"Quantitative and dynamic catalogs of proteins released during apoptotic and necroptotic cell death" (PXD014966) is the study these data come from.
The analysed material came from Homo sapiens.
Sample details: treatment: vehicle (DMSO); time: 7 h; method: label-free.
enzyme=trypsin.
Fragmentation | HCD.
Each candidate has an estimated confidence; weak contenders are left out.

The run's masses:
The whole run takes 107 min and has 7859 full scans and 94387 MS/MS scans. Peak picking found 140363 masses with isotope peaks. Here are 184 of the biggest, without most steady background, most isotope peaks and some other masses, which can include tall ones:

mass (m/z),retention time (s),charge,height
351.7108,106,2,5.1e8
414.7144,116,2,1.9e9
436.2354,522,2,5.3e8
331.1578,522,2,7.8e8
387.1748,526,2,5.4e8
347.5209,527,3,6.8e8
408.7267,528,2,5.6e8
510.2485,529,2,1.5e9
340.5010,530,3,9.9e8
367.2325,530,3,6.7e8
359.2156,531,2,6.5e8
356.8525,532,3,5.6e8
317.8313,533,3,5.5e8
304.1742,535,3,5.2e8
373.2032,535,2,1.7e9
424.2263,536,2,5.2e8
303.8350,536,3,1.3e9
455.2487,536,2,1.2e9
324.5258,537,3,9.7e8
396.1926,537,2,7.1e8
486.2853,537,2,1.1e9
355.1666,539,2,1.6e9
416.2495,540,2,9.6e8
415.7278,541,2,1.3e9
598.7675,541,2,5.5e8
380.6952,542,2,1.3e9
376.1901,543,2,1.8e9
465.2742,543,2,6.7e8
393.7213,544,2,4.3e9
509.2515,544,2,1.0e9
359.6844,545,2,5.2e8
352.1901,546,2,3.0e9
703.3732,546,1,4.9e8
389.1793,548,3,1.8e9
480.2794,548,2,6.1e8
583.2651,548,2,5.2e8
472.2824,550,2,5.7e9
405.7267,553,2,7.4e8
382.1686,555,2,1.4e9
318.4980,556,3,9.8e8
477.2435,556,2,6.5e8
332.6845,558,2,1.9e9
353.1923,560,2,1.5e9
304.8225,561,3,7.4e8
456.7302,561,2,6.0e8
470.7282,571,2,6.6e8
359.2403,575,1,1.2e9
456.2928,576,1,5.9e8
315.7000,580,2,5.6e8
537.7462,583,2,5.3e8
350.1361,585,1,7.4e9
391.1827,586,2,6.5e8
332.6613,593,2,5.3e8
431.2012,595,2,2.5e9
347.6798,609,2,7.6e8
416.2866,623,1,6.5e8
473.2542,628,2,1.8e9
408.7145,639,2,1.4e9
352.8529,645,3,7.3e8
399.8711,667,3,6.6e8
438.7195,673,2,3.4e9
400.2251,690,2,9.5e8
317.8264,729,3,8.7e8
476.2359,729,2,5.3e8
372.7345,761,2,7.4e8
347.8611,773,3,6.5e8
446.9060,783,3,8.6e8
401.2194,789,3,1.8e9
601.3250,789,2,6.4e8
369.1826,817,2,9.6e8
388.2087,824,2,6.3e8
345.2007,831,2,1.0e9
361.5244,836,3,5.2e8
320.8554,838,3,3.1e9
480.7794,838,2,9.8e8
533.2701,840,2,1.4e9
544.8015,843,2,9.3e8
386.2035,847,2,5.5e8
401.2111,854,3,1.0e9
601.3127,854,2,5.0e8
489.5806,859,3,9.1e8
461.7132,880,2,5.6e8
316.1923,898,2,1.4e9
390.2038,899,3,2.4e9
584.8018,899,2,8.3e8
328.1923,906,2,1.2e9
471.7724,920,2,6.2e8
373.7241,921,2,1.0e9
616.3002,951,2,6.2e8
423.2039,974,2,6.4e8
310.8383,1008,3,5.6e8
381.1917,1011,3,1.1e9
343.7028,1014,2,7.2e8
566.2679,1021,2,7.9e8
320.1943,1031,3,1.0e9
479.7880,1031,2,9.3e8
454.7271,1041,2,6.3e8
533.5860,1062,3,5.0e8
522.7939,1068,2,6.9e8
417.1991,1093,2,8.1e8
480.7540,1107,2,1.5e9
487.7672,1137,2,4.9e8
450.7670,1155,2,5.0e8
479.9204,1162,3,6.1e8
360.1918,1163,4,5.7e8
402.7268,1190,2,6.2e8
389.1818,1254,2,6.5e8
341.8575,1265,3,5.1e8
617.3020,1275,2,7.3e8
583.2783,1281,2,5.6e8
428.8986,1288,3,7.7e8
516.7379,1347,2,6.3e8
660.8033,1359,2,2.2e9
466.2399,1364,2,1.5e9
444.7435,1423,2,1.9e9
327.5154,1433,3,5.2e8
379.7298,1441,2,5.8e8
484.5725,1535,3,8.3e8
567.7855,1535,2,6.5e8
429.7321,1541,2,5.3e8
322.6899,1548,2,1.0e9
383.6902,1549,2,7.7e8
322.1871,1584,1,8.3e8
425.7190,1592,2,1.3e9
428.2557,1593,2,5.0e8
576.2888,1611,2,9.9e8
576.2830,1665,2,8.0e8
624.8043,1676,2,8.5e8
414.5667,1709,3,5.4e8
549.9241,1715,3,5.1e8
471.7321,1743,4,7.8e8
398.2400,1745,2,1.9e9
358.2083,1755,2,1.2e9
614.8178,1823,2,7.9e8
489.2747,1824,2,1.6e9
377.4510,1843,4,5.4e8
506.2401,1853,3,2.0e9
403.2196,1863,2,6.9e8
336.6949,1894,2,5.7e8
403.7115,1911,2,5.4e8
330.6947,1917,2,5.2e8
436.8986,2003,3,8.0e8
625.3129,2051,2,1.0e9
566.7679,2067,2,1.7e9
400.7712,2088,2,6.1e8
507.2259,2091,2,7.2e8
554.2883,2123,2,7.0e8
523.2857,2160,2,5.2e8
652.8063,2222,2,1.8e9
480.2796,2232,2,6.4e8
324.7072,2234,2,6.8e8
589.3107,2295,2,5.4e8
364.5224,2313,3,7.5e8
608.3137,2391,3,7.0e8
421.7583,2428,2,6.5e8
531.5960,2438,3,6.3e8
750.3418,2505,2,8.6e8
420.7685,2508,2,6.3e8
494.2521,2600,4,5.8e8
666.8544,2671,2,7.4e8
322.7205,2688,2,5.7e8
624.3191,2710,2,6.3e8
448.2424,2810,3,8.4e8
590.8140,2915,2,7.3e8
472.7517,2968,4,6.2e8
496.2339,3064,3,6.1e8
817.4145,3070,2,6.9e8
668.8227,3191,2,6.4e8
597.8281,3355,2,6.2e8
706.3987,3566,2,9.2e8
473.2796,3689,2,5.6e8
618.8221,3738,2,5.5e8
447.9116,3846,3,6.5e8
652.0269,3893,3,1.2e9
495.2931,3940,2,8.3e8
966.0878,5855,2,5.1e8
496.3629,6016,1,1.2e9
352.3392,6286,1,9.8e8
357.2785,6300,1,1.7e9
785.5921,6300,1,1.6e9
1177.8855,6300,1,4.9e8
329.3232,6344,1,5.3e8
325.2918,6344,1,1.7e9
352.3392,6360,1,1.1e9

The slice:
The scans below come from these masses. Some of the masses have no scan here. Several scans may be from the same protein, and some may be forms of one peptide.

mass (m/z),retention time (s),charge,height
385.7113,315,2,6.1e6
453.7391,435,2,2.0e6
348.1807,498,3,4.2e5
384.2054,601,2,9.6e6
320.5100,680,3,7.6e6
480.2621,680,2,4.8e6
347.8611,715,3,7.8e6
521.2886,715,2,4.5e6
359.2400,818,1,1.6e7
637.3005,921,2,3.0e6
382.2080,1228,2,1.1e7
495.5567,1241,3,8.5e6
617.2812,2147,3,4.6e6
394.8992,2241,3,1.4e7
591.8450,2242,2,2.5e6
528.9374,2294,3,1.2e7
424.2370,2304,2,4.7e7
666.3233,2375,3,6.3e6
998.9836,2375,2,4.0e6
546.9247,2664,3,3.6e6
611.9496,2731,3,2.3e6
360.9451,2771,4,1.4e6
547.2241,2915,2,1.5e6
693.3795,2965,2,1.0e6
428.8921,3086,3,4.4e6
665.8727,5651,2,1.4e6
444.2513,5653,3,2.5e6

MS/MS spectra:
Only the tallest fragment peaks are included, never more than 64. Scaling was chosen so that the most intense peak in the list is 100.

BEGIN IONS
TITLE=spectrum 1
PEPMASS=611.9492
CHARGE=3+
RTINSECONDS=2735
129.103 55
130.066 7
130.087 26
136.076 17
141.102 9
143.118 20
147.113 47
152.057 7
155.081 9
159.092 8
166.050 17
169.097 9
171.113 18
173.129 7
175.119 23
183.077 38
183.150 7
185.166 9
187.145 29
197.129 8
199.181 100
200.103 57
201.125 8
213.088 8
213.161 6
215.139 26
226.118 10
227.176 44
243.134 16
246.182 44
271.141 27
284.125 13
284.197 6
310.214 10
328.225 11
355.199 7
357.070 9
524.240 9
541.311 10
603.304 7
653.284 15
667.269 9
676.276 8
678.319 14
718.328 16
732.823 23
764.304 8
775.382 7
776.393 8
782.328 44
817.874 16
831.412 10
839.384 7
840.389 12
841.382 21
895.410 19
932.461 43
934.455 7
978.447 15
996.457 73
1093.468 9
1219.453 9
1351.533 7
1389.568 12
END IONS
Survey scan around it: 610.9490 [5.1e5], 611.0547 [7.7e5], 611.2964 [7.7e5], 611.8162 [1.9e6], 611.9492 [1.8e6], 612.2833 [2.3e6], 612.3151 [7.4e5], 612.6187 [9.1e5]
Peak annotations: y1-H2O 129.103, y1-NH3 130.087, Imm-Y 136.076, y1 147.113, b2-NH3 183.077, b2 200.103, y2 246.182, b3 271.141, int AVL 284.197, y11-H2O^2+ 667.269, y11^2+ 676.276, y6 678.319, y12^2+ 732.823, y14^2+ 817.874, b8-NH3 839.384, y7 841.382, y8 978.447, y9 1093.468, y11 1351.533
Peptide call: AQAVLEEDHYGMEDVK (firm)
Probable second peptide in the scan: LITLEEEM(+15.99)TK, charge 2, m/z 611.81; its peaks: b2 227.176, b3 328.225, y4 524.240, y5 653.284, y6 782.328, y7 895.410, y8 996.457

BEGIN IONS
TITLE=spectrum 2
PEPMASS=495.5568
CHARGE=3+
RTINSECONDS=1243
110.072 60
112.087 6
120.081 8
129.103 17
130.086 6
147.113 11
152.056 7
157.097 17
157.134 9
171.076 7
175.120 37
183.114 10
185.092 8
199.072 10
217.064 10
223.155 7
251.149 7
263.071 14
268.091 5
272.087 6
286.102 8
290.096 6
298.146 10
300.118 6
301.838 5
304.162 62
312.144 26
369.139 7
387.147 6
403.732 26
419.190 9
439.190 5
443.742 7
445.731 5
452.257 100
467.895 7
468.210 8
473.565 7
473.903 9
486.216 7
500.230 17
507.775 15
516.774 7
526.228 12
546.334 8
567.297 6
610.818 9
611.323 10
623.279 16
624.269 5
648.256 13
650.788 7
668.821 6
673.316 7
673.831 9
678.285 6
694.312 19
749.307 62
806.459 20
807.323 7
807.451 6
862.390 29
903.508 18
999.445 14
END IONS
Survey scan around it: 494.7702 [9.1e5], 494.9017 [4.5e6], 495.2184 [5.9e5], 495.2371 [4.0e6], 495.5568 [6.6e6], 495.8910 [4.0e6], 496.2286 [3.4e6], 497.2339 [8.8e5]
Peak annotations: Imm-H 110.072, Imm-R-NH3 112.087, a2 157.097, y1 175.120, b2 185.092, int HI-CO 223.155, int HI 251.149, int SDS-H2O 272.087, int SDS 290.096, b3 300.118, y2 304.162, b6^2+ 312.144, b4-H2O 369.139, b4 387.147, y3 419.190, b5-H2O 468.210, b5 486.216, y8^2+ 500.230, b6 623.279, y5 648.256, y11^2+ 650.788, y12^2+ 694.312, y6 749.307, y7 862.390, y8 999.445
Peptide call: PSDSVHITNDDER (firm)

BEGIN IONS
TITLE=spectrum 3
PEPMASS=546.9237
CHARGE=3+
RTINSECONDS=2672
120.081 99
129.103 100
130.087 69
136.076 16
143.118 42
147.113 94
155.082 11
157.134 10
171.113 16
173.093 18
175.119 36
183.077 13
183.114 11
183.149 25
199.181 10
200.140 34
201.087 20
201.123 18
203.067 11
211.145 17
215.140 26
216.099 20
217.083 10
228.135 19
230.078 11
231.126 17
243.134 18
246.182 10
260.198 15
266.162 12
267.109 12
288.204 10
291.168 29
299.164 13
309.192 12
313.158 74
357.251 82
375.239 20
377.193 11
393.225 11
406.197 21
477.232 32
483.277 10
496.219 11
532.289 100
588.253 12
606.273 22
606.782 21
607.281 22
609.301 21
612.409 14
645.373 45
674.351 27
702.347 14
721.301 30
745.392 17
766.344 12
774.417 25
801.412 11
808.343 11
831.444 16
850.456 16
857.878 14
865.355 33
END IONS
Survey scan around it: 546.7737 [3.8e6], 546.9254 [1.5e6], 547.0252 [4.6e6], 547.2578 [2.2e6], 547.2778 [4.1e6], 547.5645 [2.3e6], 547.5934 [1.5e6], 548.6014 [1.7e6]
Peak annotations: Imm-F 120.081, y1-H2O 129.103, y1-NH3 130.087, y1 147.113, y3 291.168, y4 406.197, y5 477.232, b4 532.289, y6 606.273, b5 645.373, y7 721.301, b6 774.417, b7 831.444, y9 865.355
Peptide call: LRFDIEGSDEADGSK (firm)

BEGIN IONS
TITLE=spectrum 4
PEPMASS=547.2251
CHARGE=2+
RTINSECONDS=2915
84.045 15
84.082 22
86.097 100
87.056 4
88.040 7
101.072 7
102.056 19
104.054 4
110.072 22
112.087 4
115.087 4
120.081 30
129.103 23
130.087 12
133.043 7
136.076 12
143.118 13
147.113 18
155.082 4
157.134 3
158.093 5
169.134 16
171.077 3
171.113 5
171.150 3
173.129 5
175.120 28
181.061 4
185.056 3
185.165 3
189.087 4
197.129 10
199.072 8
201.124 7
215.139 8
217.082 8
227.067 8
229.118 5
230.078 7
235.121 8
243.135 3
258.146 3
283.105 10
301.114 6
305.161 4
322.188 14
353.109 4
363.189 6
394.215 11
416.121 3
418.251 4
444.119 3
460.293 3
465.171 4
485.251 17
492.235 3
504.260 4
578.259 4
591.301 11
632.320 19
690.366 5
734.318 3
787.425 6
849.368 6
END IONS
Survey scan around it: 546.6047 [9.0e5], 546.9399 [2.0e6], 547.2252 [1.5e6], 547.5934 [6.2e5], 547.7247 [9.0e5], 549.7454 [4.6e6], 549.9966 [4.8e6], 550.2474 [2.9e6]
Peak annotations: Imm-E-H2O 84.045, Imm-D 88.040, a1 102.056, Imm-R-NH3 112.087, Imm-F 120.081, Imm-C(cam) 133.043, Imm-Y 136.076, y1-NH3 158.093, y1 175.120, a2 217.082, b2-H2O 227.067, y2-NH3 305.161, y2 322.188, b4-H2O 444.119, y3 485.251, y4 632.320, y6 849.368
Peptide call: EDGC(+57.02)FYFR (firm)

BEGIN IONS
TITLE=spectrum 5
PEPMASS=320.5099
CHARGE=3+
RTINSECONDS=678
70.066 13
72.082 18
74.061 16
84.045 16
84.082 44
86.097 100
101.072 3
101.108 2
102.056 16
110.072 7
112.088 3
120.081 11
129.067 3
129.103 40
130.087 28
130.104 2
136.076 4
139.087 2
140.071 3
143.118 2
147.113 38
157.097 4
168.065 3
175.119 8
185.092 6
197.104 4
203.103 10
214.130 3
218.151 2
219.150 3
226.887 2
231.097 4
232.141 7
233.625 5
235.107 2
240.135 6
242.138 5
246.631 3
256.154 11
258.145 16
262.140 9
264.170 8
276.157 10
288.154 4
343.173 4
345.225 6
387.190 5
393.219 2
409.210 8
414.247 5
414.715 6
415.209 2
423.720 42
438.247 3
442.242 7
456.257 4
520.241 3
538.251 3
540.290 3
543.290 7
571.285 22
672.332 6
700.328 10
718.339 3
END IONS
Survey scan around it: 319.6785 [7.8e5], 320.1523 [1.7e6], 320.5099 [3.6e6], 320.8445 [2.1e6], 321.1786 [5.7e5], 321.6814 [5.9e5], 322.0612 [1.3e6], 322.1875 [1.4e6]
Peak annotations: Imm-V 72.082, y1^2+ 74.061, Imm-E-H2O 84.045, Imm-K-NH3 84.082, Imm-L/I 86.097, Imm-K 101.108, Imm-E 102.056, Imm-R-NH3 112.088, y1-H2O 129.103, y1-NH3 130.087, y1-H2O 13C 130.104, a2 143.118, y1 147.113, y3^2+ 203.103, int GR 214.130, y2-H2O 258.145, y2 276.157, int GRE 343.173, y3-H2O 387.190, y7-H2O^2+ 414.715, y7-NH3^2+ 415.209, y7^2+ 423.720, b4-H2O 438.247, int GREV 442.242, b4 456.257
Peptide call: LGREVEEK (firm)

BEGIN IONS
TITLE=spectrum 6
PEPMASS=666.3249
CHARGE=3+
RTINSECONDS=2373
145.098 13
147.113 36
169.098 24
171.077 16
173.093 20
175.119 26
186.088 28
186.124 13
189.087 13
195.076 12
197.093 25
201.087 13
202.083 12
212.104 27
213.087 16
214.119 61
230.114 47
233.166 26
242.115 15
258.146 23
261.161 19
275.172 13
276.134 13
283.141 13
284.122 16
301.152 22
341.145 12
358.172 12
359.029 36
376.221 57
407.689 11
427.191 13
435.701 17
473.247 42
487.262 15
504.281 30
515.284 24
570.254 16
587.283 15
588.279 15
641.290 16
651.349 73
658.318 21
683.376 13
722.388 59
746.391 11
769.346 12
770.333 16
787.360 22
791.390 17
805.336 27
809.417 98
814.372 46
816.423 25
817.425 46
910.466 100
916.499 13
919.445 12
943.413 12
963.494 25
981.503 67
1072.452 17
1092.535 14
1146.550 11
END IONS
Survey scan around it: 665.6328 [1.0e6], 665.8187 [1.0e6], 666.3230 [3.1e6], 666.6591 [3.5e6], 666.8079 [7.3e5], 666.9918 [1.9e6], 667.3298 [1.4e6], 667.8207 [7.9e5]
Peak annotations: int TA-CO 145.098, y1 147.113, int ST-H2O 171.077, int TA 173.093, int AN 186.088, a2 186.124, int ST 189.087, b2-NH3 197.093, int AE 201.087, int NS 202.083, int TQ-H2O 212.104, b2 214.119, int TQ 230.114, y2-NH3 258.146, y2 275.172, int FQ 276.134, b3-H2O 283.141, b3-NH3 284.122, b3 301.152, int QTQ 358.172, y3 376.221, y4 504.281, b6-NH3 570.254, b6 587.283, b7-NH3 641.290, y5 651.349, b7 658.318, y6 722.388, b8-H2O 769.346, b8-NH3 770.333, b8 787.360, y7 809.417, y8 910.466, y9-H2O 963.494, y9 981.503, y10-NH3 1092.535
Peptide call: VNSTANAETQATSAFQTQK (firm)

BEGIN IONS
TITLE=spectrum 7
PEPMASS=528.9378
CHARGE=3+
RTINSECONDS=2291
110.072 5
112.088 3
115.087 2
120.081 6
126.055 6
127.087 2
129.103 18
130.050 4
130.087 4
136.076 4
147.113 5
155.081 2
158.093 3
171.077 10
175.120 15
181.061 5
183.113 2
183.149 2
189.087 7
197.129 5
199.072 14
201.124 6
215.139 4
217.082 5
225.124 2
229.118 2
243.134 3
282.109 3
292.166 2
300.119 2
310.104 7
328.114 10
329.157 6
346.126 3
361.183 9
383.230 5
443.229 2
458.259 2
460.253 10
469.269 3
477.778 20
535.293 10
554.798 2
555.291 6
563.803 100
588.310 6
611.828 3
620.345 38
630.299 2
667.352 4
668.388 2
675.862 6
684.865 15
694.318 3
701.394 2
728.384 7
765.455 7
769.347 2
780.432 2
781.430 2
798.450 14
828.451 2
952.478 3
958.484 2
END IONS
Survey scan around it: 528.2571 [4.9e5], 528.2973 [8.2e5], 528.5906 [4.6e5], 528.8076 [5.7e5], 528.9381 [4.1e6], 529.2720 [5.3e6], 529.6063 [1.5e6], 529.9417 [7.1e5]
Peak annotations: Imm-R-NH3 112.088, y1-NH3 158.093, y1 175.120, a2 189.087, b2-H2O 199.072, int EL-CO 215.139, b2 217.082, int EL-H2O 225.124, int EL 243.134, b3-H2O 328.114, int GDR 329.157, b3 346.126, y3 361.183, y4-NH3 443.229, y4 460.253, y8-NH3^2+ 469.269, y8^2+ 477.778, y9^2+ 535.293, y10-H2O^2+ 554.798, y10-NH3^2+ 555.291, y10^2+ 563.803, y5 588.310, y11-NH3^2+ 611.828, y11^2+ 620.345, y12-H2O^2+ 675.862, y12^2+ 684.865, y6 701.394, y13^2+ 728.384, b7-H2O 769.347, y7-H2O 780.432, y7-NH3 781.430, y7 798.450
Peptide call: ESELGDRPLQVGER (firm)

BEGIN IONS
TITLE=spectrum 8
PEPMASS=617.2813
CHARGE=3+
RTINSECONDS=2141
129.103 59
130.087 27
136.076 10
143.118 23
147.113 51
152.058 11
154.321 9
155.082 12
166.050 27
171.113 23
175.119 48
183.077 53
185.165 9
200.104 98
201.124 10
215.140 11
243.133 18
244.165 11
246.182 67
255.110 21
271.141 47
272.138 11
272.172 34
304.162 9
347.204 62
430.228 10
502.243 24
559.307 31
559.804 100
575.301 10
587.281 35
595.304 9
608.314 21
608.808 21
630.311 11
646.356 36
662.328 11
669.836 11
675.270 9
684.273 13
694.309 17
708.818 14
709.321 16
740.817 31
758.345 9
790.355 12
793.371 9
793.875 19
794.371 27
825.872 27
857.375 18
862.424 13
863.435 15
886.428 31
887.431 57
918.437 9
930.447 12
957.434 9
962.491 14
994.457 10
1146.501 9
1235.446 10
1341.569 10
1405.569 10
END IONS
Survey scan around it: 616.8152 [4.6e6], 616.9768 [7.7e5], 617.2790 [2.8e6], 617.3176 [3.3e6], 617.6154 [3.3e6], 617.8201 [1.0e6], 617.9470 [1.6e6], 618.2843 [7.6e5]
Against scan 1, this peptide measures about 16.00 Da heavier. The peaks in common include that scan's b2, b3, y1 and y2. Moved by the same mass, divided by the ion's charge: scan 1's y6 to 694.309, y7 to 857.375, y11^2+ to 684.273, y12^2+ to 740.817, y14^2+ to 825.872.
Peak annotations: y1-H2O 129.103, y1-NH3 130.087, Imm-Y 136.076, y1 147.113, b2-NH3 183.077, b2 200.104, y2 246.182, b3 271.141, b6-NH3 595.304, y6-CH4SO 630.311, y11-H2O^2+ 675.270, y11^2+ 684.273, y6 694.309, y12-CH4SO^2+ 708.818, y12-CH4SO^2+ 13C 709.321, y12^2+ 740.817, y13^2+ 790.355, y7-CH4SO 793.371, y14-CH4SO^2+ 793.875, y14-CH4SO^2+ 13C 794.371, y14^2+ 825.872, y7 857.375
Peptide call: AQAVLEEDHYGM(+15.99)EDVK (firm)

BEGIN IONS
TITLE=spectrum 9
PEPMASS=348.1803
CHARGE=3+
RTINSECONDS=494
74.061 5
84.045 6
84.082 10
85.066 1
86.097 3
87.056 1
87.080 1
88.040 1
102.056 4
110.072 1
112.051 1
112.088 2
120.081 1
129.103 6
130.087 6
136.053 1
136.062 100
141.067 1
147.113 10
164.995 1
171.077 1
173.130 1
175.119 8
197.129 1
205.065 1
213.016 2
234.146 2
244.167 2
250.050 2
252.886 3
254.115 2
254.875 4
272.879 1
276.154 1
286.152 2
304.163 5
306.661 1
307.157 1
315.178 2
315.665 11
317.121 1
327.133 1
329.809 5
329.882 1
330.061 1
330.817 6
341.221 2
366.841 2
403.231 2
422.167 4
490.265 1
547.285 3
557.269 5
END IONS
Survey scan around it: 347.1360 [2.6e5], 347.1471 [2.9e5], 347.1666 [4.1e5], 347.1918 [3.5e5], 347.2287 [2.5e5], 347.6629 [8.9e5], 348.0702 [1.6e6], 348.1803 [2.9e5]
Peak annotations: y1^2+ 74.061, Imm-E-H2O 84.045, Imm-K-NH3 84.082, Imm-N 87.056, Imm-E 102.056, Imm-R-NH3 112.088, y1-H2O 129.103, y1-NH3 130.087, y1 147.113, y2 244.167, b3 315.178, y3 341.221
Peptide call: RSAEGSNPPK (speculative)

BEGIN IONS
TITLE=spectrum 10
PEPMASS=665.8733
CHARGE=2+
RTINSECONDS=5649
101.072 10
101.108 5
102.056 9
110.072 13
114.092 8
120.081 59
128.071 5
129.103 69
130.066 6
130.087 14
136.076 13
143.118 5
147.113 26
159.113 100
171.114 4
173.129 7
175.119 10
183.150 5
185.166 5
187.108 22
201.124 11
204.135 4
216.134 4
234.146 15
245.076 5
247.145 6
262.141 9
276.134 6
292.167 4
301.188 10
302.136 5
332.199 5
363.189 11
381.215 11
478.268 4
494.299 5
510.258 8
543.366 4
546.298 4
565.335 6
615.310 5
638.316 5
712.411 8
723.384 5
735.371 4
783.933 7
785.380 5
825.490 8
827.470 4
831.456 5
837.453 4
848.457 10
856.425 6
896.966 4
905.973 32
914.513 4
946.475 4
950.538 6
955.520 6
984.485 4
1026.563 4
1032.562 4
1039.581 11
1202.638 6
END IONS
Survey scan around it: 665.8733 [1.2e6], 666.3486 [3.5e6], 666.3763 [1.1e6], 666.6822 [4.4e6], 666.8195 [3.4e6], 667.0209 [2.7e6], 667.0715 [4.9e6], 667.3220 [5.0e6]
Peak annotations: a1 101.108, Imm-F 120.081, y1-H2O 129.103, y1-NH3 130.087, Imm-Y 136.076, y1 147.113, y2-H2O 216.134, y2 234.146, b2 292.167, int LFA 332.199, y3 381.215, y4 494.299, y5 565.335, y6 712.411, y7 825.490, b7 837.453, b8 950.538, y9 1039.581
Peptide call: KYDVLFALFSK (firm)

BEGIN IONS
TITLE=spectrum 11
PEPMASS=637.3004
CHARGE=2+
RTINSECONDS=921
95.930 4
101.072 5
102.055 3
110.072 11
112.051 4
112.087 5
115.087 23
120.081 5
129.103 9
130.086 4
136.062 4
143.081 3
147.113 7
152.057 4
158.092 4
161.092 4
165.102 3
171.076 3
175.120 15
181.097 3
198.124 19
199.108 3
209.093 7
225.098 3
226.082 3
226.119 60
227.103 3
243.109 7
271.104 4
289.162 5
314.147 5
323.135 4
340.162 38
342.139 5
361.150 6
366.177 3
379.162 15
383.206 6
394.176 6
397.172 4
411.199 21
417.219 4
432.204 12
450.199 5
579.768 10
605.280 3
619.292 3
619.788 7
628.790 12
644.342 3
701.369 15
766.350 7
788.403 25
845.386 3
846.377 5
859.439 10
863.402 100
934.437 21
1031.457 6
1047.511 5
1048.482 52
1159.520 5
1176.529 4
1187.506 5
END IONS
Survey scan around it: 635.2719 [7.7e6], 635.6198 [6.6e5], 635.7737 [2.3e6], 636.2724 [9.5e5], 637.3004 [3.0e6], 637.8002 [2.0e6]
Peak annotations: Imm-Q 101.072, Imm-E 102.055, Imm-R-NH3 112.087, y1-NH3 158.092, y1 175.120, a2 198.124, int PE-CO 199.108, b2-NH3 209.093, b2 226.119, int PE 227.103, int QN 243.109, y2 289.162, int QNA 314.147, b3-NH3 323.135, b3 340.162, a4 383.206, b4-NH3 394.176, b4 411.199, y3 417.219, y7^2+ 432.204, y10-H2O^2+ 579.768, precursor-NH3^2+ 628.790, y6 766.350, y7-H2O 845.386, y7-NH3 846.377, y7 863.402, y8 934.437, y9-NH3 1031.457, y9 1048.482, y10-NH3 1159.520
Peptide call: PQNAPEGYQNR (firm)

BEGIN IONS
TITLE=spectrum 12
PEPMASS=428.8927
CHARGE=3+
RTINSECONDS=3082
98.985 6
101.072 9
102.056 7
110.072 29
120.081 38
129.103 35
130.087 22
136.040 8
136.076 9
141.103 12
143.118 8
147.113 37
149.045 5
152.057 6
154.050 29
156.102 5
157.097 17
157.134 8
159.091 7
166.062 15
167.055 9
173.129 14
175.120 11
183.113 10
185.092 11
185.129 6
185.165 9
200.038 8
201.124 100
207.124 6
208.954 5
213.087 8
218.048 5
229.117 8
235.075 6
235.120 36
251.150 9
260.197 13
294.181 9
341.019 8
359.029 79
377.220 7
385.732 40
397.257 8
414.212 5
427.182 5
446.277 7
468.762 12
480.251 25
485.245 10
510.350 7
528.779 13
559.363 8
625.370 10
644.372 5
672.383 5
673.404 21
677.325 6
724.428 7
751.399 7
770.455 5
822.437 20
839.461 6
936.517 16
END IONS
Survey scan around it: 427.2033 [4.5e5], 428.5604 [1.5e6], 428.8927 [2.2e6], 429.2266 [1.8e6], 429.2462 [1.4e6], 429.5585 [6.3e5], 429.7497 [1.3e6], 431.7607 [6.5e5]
Peak annotations: Imm-Q 101.072, Imm-E 102.056, Imm-H 110.072, Imm-F 120.081, y1-H2O 129.103, y1-NH3 130.087, y1 147.113, a2 201.124, b2 229.117, y2 294.181, y3-H2O 377.220, y8^2+ 480.251, y9^2+ 528.779, y6 751.399, y7 822.437
Peptide call: DLPHAVQETFK (good)
Probable second peptide in the scan: SPNLWLK, charge 2, m/z 429.25; its peaks: b2 185.092, y2 260.197, y3 446.277, y4 559.363, y5 673.404, y6 770.455

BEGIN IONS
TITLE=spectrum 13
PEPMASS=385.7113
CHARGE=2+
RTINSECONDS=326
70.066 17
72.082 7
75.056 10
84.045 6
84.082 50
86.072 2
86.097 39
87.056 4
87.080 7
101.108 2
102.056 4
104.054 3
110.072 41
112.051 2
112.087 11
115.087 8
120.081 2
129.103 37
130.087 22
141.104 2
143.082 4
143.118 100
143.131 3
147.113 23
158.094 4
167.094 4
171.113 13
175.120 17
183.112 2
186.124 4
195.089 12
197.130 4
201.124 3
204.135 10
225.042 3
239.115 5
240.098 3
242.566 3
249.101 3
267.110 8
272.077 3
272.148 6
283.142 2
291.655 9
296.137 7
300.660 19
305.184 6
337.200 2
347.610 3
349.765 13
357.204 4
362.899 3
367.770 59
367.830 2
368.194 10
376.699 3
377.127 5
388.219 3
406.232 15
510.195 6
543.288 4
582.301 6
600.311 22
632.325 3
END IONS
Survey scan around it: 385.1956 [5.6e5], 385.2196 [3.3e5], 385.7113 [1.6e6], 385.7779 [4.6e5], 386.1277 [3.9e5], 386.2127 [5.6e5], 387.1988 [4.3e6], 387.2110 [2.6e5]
Peak annotations: Imm-K-NH3 84.082, Imm-L/I 86.097, Imm-K 101.108, Imm-H 110.072, y1-H2O 129.103, y1-NH3 130.087, a2 143.118, y1 147.113, int GH-CO 167.094, b2 171.113, y2-H2O 186.124, int GH 195.089, y2 204.135, int HT 239.115, y5^2+ 272.148, y6-H2O^2+ 291.655, int GHT 296.137, y6^2+ 300.660, y3 305.184, y7^2+ 357.204, y4-H2O 388.219, y4 406.232, y5 543.288, y6-H2O 582.301, y6 600.311
Peptide call: GIGHTTGK (firm)

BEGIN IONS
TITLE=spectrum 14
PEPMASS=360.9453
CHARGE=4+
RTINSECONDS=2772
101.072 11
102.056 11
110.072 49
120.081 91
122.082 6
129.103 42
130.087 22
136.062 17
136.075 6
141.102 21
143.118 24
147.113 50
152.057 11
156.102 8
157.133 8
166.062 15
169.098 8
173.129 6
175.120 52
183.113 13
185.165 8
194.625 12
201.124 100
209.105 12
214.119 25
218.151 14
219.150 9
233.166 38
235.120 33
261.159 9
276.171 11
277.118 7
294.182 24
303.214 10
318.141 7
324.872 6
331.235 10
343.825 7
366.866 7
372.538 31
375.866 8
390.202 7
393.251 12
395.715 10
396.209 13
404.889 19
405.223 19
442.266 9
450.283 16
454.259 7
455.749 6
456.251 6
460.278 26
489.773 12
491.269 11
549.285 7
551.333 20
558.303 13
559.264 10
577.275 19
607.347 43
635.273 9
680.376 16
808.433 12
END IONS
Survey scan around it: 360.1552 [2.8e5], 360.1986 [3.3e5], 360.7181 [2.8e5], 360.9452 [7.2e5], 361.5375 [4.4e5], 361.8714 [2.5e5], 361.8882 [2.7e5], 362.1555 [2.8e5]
Against scan 12, this peptide measures about 156.10 Da heavier. Shifted by that mass, divided by the ion's charge: that scan's y1 to 303.214 (y2 here), y2 to 450.283 (y3 here), y8^2+ to 558.303 (y9^2+ here).
Peak annotations: Imm-Q 101.072, Imm-E 102.056, Imm-H 110.072, Imm-F 120.081, y1 175.120, a2 201.124, int HA 209.105, int PH 235.120, y4^2+ 276.171, y2 303.214, y9^3+ 372.538, y6-H2O^2+ 395.715, y6-NH3^2+ 396.209, y10^3+ 404.889, int PHAV 405.223, y3 450.283, y7^2+ 454.259, y8^2+ 489.773, y4 551.333, y9^2+ 558.303, y5 680.376, y6 808.433
Peptide call: DLPHAVQETFKR (firm)

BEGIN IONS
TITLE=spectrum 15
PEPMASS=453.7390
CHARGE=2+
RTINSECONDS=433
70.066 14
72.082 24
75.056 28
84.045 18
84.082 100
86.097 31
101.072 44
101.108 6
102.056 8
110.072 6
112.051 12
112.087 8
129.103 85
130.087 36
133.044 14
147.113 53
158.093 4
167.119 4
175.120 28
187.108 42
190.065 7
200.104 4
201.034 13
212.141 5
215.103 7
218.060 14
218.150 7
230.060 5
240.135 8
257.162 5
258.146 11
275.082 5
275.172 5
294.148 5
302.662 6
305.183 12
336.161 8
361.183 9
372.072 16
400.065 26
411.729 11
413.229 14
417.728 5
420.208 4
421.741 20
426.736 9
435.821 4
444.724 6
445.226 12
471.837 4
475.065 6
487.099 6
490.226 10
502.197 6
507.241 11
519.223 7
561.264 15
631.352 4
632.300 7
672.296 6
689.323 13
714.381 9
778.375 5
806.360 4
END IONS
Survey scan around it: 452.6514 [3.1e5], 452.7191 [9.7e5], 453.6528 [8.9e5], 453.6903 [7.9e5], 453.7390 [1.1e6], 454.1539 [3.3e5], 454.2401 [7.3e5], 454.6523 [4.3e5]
Peak annotations: Imm-E-H2O 84.045, Imm-K-NH3 84.082, Imm-L/I 86.097, Imm-Q 101.072, a1 101.108, Imm-E 102.056, y1-H2O 129.103, y1-NH3 130.087, y1 147.113, b2-CH4SO 212.141, y2-H2O 257.162, y2-NH3 258.146, y2 275.172, precursor-CH4SO^2+ 421.741, precursor-NH3^2+ 445.226, b4-NH3 502.197, b4 519.223, b5 632.300, y6-CH4SO 714.381, y6 778.375
Peptide call: KM(+15.99)ENIQK (good)
Probable second peptide in the scan: GC(+57.02)QAEADR, charge 2, m/z 453.69; its peaks: y1 175.120, b2 218.060, y3 361.183, y4 490.226, y5 561.264, y6 689.323

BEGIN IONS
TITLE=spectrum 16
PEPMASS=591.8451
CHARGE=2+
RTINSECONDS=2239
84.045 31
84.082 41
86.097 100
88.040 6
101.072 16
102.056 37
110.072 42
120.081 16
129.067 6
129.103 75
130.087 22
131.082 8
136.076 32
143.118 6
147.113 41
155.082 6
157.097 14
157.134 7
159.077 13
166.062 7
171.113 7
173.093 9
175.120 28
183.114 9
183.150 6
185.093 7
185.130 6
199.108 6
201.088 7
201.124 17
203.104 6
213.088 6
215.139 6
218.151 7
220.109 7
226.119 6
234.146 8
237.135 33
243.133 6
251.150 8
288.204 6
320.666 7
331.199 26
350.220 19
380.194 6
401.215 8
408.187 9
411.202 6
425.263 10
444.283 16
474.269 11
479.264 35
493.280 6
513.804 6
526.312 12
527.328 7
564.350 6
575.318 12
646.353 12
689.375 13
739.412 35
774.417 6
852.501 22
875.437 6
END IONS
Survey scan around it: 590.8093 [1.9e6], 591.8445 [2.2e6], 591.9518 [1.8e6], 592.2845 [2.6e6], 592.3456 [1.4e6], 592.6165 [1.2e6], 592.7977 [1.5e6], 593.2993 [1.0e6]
Peak annotations: Imm-K-NH3 84.082, Imm-L/I 86.097, Imm-D 88.040, a2 129.103, y1-NH3 130.087, y1 147.113, b2 157.097, y2 234.146, y3 331.199, y4 444.283, y9^2+ 513.804, b5 527.328, b7 739.412, b8 852.501
Peptide call: GVITRPDLPSK (firm)

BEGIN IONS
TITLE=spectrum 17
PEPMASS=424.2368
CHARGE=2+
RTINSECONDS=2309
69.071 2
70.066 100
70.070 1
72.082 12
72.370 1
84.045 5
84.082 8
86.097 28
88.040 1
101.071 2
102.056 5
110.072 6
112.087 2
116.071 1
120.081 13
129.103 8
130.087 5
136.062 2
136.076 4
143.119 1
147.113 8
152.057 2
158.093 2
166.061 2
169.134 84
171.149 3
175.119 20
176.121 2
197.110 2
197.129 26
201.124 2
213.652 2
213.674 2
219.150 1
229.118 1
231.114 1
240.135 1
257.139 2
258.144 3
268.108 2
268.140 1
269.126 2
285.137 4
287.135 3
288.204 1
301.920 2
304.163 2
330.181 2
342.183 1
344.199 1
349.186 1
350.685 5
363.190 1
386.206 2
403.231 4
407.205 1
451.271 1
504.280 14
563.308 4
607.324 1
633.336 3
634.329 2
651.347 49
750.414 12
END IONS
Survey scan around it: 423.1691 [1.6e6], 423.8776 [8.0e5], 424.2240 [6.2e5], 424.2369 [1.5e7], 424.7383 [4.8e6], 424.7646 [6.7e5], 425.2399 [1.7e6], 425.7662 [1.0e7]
Peak annotations: Imm-P 70.066, Imm-V 72.082, Imm-E-H2O 84.045, Imm-E 102.056, Imm-R-NH3 112.087, Imm-F 120.081, y1-NH3 158.093, a2 169.134, y1 175.119, y1 13C 176.121, b2 197.129, int TV 201.124, int VE 229.118, y2-NH3 287.135, y2 304.163, b3 344.199, y3-NH3 386.206, y3 403.231, y4 504.280, y5-H2O 633.336, y5 651.347, y6 750.414
Peptide call: PVFTVER (firm)

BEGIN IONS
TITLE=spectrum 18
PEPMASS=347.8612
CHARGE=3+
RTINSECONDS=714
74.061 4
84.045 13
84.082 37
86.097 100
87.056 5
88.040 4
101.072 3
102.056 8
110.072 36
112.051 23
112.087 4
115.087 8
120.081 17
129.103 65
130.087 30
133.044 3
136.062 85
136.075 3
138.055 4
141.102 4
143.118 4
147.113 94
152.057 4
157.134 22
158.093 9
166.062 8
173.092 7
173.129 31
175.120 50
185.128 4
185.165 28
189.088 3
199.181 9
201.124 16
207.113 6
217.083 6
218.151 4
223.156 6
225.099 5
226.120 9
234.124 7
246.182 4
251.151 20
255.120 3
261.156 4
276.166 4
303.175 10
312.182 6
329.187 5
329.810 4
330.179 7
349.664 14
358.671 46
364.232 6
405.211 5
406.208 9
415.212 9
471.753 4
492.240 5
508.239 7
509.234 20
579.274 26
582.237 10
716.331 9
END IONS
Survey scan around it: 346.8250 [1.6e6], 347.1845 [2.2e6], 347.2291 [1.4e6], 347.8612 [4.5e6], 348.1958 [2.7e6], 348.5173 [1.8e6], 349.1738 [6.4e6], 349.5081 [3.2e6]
Peak annotations: y1^2+ 74.061, Imm-K-NH3 84.082, Imm-L/I 86.097, Imm-N 87.056, Imm-H 110.072, y1-H2O 129.103, y1-NH3 130.087, y1 147.113, a2 185.165, int LH-CO 223.156, int HS 225.099, int LH 251.151, y2 261.156, y7-H2O^2+ 349.664, y7^2+ 358.671, int ILH 364.232, y4 405.211, y8-H2O^2+ 406.208, y8^2+ 415.212, y9^2+ 471.753, y5 492.240, y6 579.274, y7 716.331
Peptide call: VILHSSSGNK (firm)

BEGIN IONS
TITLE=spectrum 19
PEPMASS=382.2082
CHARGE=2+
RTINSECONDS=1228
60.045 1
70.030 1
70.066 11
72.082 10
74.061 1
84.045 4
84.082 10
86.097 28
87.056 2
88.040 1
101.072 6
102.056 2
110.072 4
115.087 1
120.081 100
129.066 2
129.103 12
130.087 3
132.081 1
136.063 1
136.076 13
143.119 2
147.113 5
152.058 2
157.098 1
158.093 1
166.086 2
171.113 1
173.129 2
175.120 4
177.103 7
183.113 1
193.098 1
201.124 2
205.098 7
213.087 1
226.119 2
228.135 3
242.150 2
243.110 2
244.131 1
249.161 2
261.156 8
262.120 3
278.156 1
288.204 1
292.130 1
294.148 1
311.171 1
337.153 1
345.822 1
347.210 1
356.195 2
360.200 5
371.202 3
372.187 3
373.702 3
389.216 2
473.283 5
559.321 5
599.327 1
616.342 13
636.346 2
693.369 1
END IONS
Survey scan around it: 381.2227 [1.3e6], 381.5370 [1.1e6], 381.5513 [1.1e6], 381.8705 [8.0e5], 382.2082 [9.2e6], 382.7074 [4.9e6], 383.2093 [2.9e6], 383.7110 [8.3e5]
Peak annotations: Imm-Q-NH3 84.045, Imm-K-NH3 84.082, Imm-L/I 86.097, Imm-N 87.056, Imm-Q 101.072, Imm-F 120.081, y1-H2O 129.103, y1-NH3 130.087, int GL-CO 143.119, y1 147.113, int GL 171.113, a2 177.103, b2 205.098, int GGL 228.135, int LQ 242.150, int QN 243.110, y2-NH3 244.131, y2 261.156, b3 262.120, int LQN 356.195, y3-H2O 371.202, y3-NH3 372.187, y3 389.216, y5 559.321, y6 616.342
Peptide call: FGGLQNK (firm)

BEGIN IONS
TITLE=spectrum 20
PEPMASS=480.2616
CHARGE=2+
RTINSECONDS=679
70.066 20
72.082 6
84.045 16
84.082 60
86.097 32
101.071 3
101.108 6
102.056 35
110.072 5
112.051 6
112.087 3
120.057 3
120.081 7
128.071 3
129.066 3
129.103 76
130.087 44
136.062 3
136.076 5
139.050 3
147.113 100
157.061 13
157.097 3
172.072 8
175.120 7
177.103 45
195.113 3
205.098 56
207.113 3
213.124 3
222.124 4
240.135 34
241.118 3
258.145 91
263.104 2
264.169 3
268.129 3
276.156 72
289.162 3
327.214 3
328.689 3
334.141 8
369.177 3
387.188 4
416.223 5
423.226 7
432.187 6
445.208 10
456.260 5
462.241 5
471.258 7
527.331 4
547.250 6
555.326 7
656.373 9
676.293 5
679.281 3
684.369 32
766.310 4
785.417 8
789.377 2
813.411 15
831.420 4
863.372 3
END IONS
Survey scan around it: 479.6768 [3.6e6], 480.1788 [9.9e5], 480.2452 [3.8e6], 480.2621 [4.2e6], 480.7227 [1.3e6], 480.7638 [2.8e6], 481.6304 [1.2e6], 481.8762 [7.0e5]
The same neutral mass as scan 5, in a different charge state and at about the same time. The peaks in common include scan 5's b4, y1 and y2.
Peak annotations: Imm-V 72.082, Imm-E-H2O 84.045, Imm-K-NH3 84.082, Imm-L/I 86.097, Imm-K 101.108, Imm-E 102.056, Imm-R-NH3 112.087, y1-H2O 129.103, y1-NH3 130.087, y1 147.113, y2-H2O 258.145, y2 276.156, b3 327.214, y3-H2O 387.188, b4 456.260, precursor-H2O^2+ 471.258, a5 527.331, b5 555.326, a6 656.373, b6 684.369, a7 785.417, b7 813.411
Peptide call: LGREVEEK (firm)

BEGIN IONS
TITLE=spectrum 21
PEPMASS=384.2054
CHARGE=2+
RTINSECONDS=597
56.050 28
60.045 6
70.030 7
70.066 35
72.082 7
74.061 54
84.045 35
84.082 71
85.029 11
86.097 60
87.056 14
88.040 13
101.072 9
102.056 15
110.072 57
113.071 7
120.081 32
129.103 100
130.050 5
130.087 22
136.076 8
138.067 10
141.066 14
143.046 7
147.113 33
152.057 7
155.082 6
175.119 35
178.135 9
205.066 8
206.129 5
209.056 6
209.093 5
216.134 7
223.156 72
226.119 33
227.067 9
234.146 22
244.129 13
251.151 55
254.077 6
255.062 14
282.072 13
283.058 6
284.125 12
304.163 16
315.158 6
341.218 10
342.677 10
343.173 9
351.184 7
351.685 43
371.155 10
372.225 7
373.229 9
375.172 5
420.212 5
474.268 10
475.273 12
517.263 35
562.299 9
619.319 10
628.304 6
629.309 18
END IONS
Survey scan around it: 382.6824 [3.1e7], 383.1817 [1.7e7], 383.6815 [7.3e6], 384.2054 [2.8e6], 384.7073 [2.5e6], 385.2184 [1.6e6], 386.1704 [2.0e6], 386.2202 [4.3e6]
Peak annotations: Imm-S 60.045, Imm-P 70.066, Imm-E-H2O 84.045, Imm-K-NH3 84.082, Imm-L/I 86.097, Imm-E 102.056, Imm-H 110.072, y1-H2O 129.103, y1-NH3 130.087, y1 147.113, y2-H2O 216.134, a2 223.156, y2 234.146, b2 251.151, int PGE 284.125, int PGES 371.155, y4 420.212, y5 517.263
Peptide call: HLPGESK (good)

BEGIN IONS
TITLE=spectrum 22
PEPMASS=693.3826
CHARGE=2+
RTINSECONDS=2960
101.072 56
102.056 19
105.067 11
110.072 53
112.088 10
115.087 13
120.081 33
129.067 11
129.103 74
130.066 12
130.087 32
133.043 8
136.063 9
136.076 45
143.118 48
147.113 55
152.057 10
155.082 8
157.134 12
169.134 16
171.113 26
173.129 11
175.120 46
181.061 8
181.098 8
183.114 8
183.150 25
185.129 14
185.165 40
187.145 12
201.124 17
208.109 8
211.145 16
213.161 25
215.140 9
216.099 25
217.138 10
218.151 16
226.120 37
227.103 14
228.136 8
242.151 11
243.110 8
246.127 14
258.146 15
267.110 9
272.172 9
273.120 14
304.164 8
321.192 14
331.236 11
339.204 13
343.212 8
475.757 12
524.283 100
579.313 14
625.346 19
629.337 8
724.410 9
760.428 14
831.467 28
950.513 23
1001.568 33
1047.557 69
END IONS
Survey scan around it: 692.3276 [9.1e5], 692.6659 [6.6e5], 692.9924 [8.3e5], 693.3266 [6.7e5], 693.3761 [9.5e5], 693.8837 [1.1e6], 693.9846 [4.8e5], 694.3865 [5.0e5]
Peak annotations: Imm-Q 101.072, Imm-E 102.056, Imm-R-NH3 112.088, y1 175.120, a2 183.150, b2 211.145, b3-H2O 321.192, b3 339.204, y3 343.212, y9^2+ 475.757, y10^2+ 524.283, y11-H2O^2+ 579.313, y6 625.346, y7 724.410, y9 950.513, y10 1047.557
Peptide call: LPQPPEVGPQPAR (firm)

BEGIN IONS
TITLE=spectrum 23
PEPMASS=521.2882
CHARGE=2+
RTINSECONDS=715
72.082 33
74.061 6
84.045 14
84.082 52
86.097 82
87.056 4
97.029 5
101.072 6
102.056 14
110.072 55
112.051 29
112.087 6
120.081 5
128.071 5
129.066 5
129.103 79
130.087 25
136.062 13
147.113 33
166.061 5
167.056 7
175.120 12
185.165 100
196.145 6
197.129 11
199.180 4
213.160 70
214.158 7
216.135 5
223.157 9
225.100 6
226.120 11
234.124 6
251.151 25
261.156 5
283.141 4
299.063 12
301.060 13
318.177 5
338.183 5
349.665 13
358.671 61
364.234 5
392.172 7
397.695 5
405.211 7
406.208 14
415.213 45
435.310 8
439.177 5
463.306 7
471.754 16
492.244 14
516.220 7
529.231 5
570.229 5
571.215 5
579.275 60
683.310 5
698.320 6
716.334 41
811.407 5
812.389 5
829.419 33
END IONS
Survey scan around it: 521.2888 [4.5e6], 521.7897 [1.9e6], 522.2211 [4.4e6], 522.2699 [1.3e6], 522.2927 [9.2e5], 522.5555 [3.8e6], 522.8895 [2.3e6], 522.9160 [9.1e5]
Same neutral mass as scan 18, in a different charge state and at about the same time. The peaks in common include scan 18's y2, y4, y5, y6, y7, y7^2+, y8^2+ and y9^2+.
Peak annotations: Imm-V 72.082, Imm-K-NH3 84.082, Imm-L/I 86.097, Imm-N 87.056, Imm-H 110.072, y1-H2O 129.103, y1-NH3 130.087, y1 147.113, a2 185.165, b2 213.160, int LH-CO 223.157, int HS 225.100, int LH 251.151, y2 261.156, y3 318.177, int LHS 338.183, y7-H2O^2+ 349.665, y7^2+ 358.671, int ILH 364.234, y4 405.211, y8-H2O^2+ 406.208, y8^2+ 415.213, a4 435.310, b4 463.306, y9^2+ 471.754, y5 492.244, y6 579.275, y7-H2O 698.320, y7 716.334, y8-H2O 811.407, y8-NH3 812.389, y8 829.419
Peptide call: VILHSSSGNK (firm)

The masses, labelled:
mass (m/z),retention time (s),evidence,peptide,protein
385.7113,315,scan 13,GIGHTTGK,PPID
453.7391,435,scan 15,KM(+15.99)ENIQK,SMCHD1
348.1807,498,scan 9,RSAEGSNPPK (only a guess),"RB1, if the peptide is right"
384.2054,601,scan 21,HLPGESK,RB1
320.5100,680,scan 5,LGREVEEK,LONP1
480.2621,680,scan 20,LGREVEEK,LONP1
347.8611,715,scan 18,VILHSSSGNK,SMCHD1
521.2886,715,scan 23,VILHSSSGNK,SMCHD1
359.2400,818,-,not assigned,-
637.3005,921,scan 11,PQNAPEGYQNR,CDC20
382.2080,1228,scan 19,FGGLQNK,SMCHD1
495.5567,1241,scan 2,PSDSVHITNDDER,SMCHD1
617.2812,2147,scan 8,AQAVLEEDHYGM(+15.99)EDVK,LONP1
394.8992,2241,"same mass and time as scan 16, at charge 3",GVITRPDLPSK,SMCHD1
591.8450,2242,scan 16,GVITRPDLPSK,SMCHD1
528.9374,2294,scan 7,ESELGDRPLQVGER,SMCHD1
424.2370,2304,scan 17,PVFTVER,LONP1
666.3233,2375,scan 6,VNSTANAETQATSAFQTQK,RB1
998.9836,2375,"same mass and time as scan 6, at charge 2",VNSTANAETQATSAFQTQK,RB1
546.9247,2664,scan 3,LRFDIEGSDEADGSK,RB1
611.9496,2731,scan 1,AQAVLEEDHYGMEDVK,LONP1
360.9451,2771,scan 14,DLPHAVQETFKR,RB1
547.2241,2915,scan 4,EDGC(+57.02)FYFR,SMCHD1
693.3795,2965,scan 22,LPQPPEVGPQPAR,RBM33
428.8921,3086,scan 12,DLPHAVQETFK,RB1
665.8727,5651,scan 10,KYDVLFALFSK,RB1
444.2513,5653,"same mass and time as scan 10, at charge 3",KYDVLFALFSK,RB1

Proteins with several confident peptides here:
- Scans 1, 5, 8, 17 and 20: 3 peptides of Lon protease homolog, mitochondrial (LONP1, P36776). These scans cover residues 379-386, 483-498 and 749-755 of its 959 residues.
- Scans 2, 4, 7, 15, 16, 18, 19 and 23: 7 peptides of Structural maintenance of chromosomes flexible hinge domain-containing protein 1 (SMCHD1, A6NHR9). These scans cover residues 37-50, 292-304, 581-591, 750-759, 778-784, 1442-1449 and 1873-1879 of its 2005 residues.
- Scans 3, 6, 10, 12, 14 and 21: 6 peptides of Retinoblastoma-associated protein (RB1, P06400). These scans cover residues 154-164, 622-640, 730-741 and 875-896 of its 928 residues. Scan 9 may belong here too.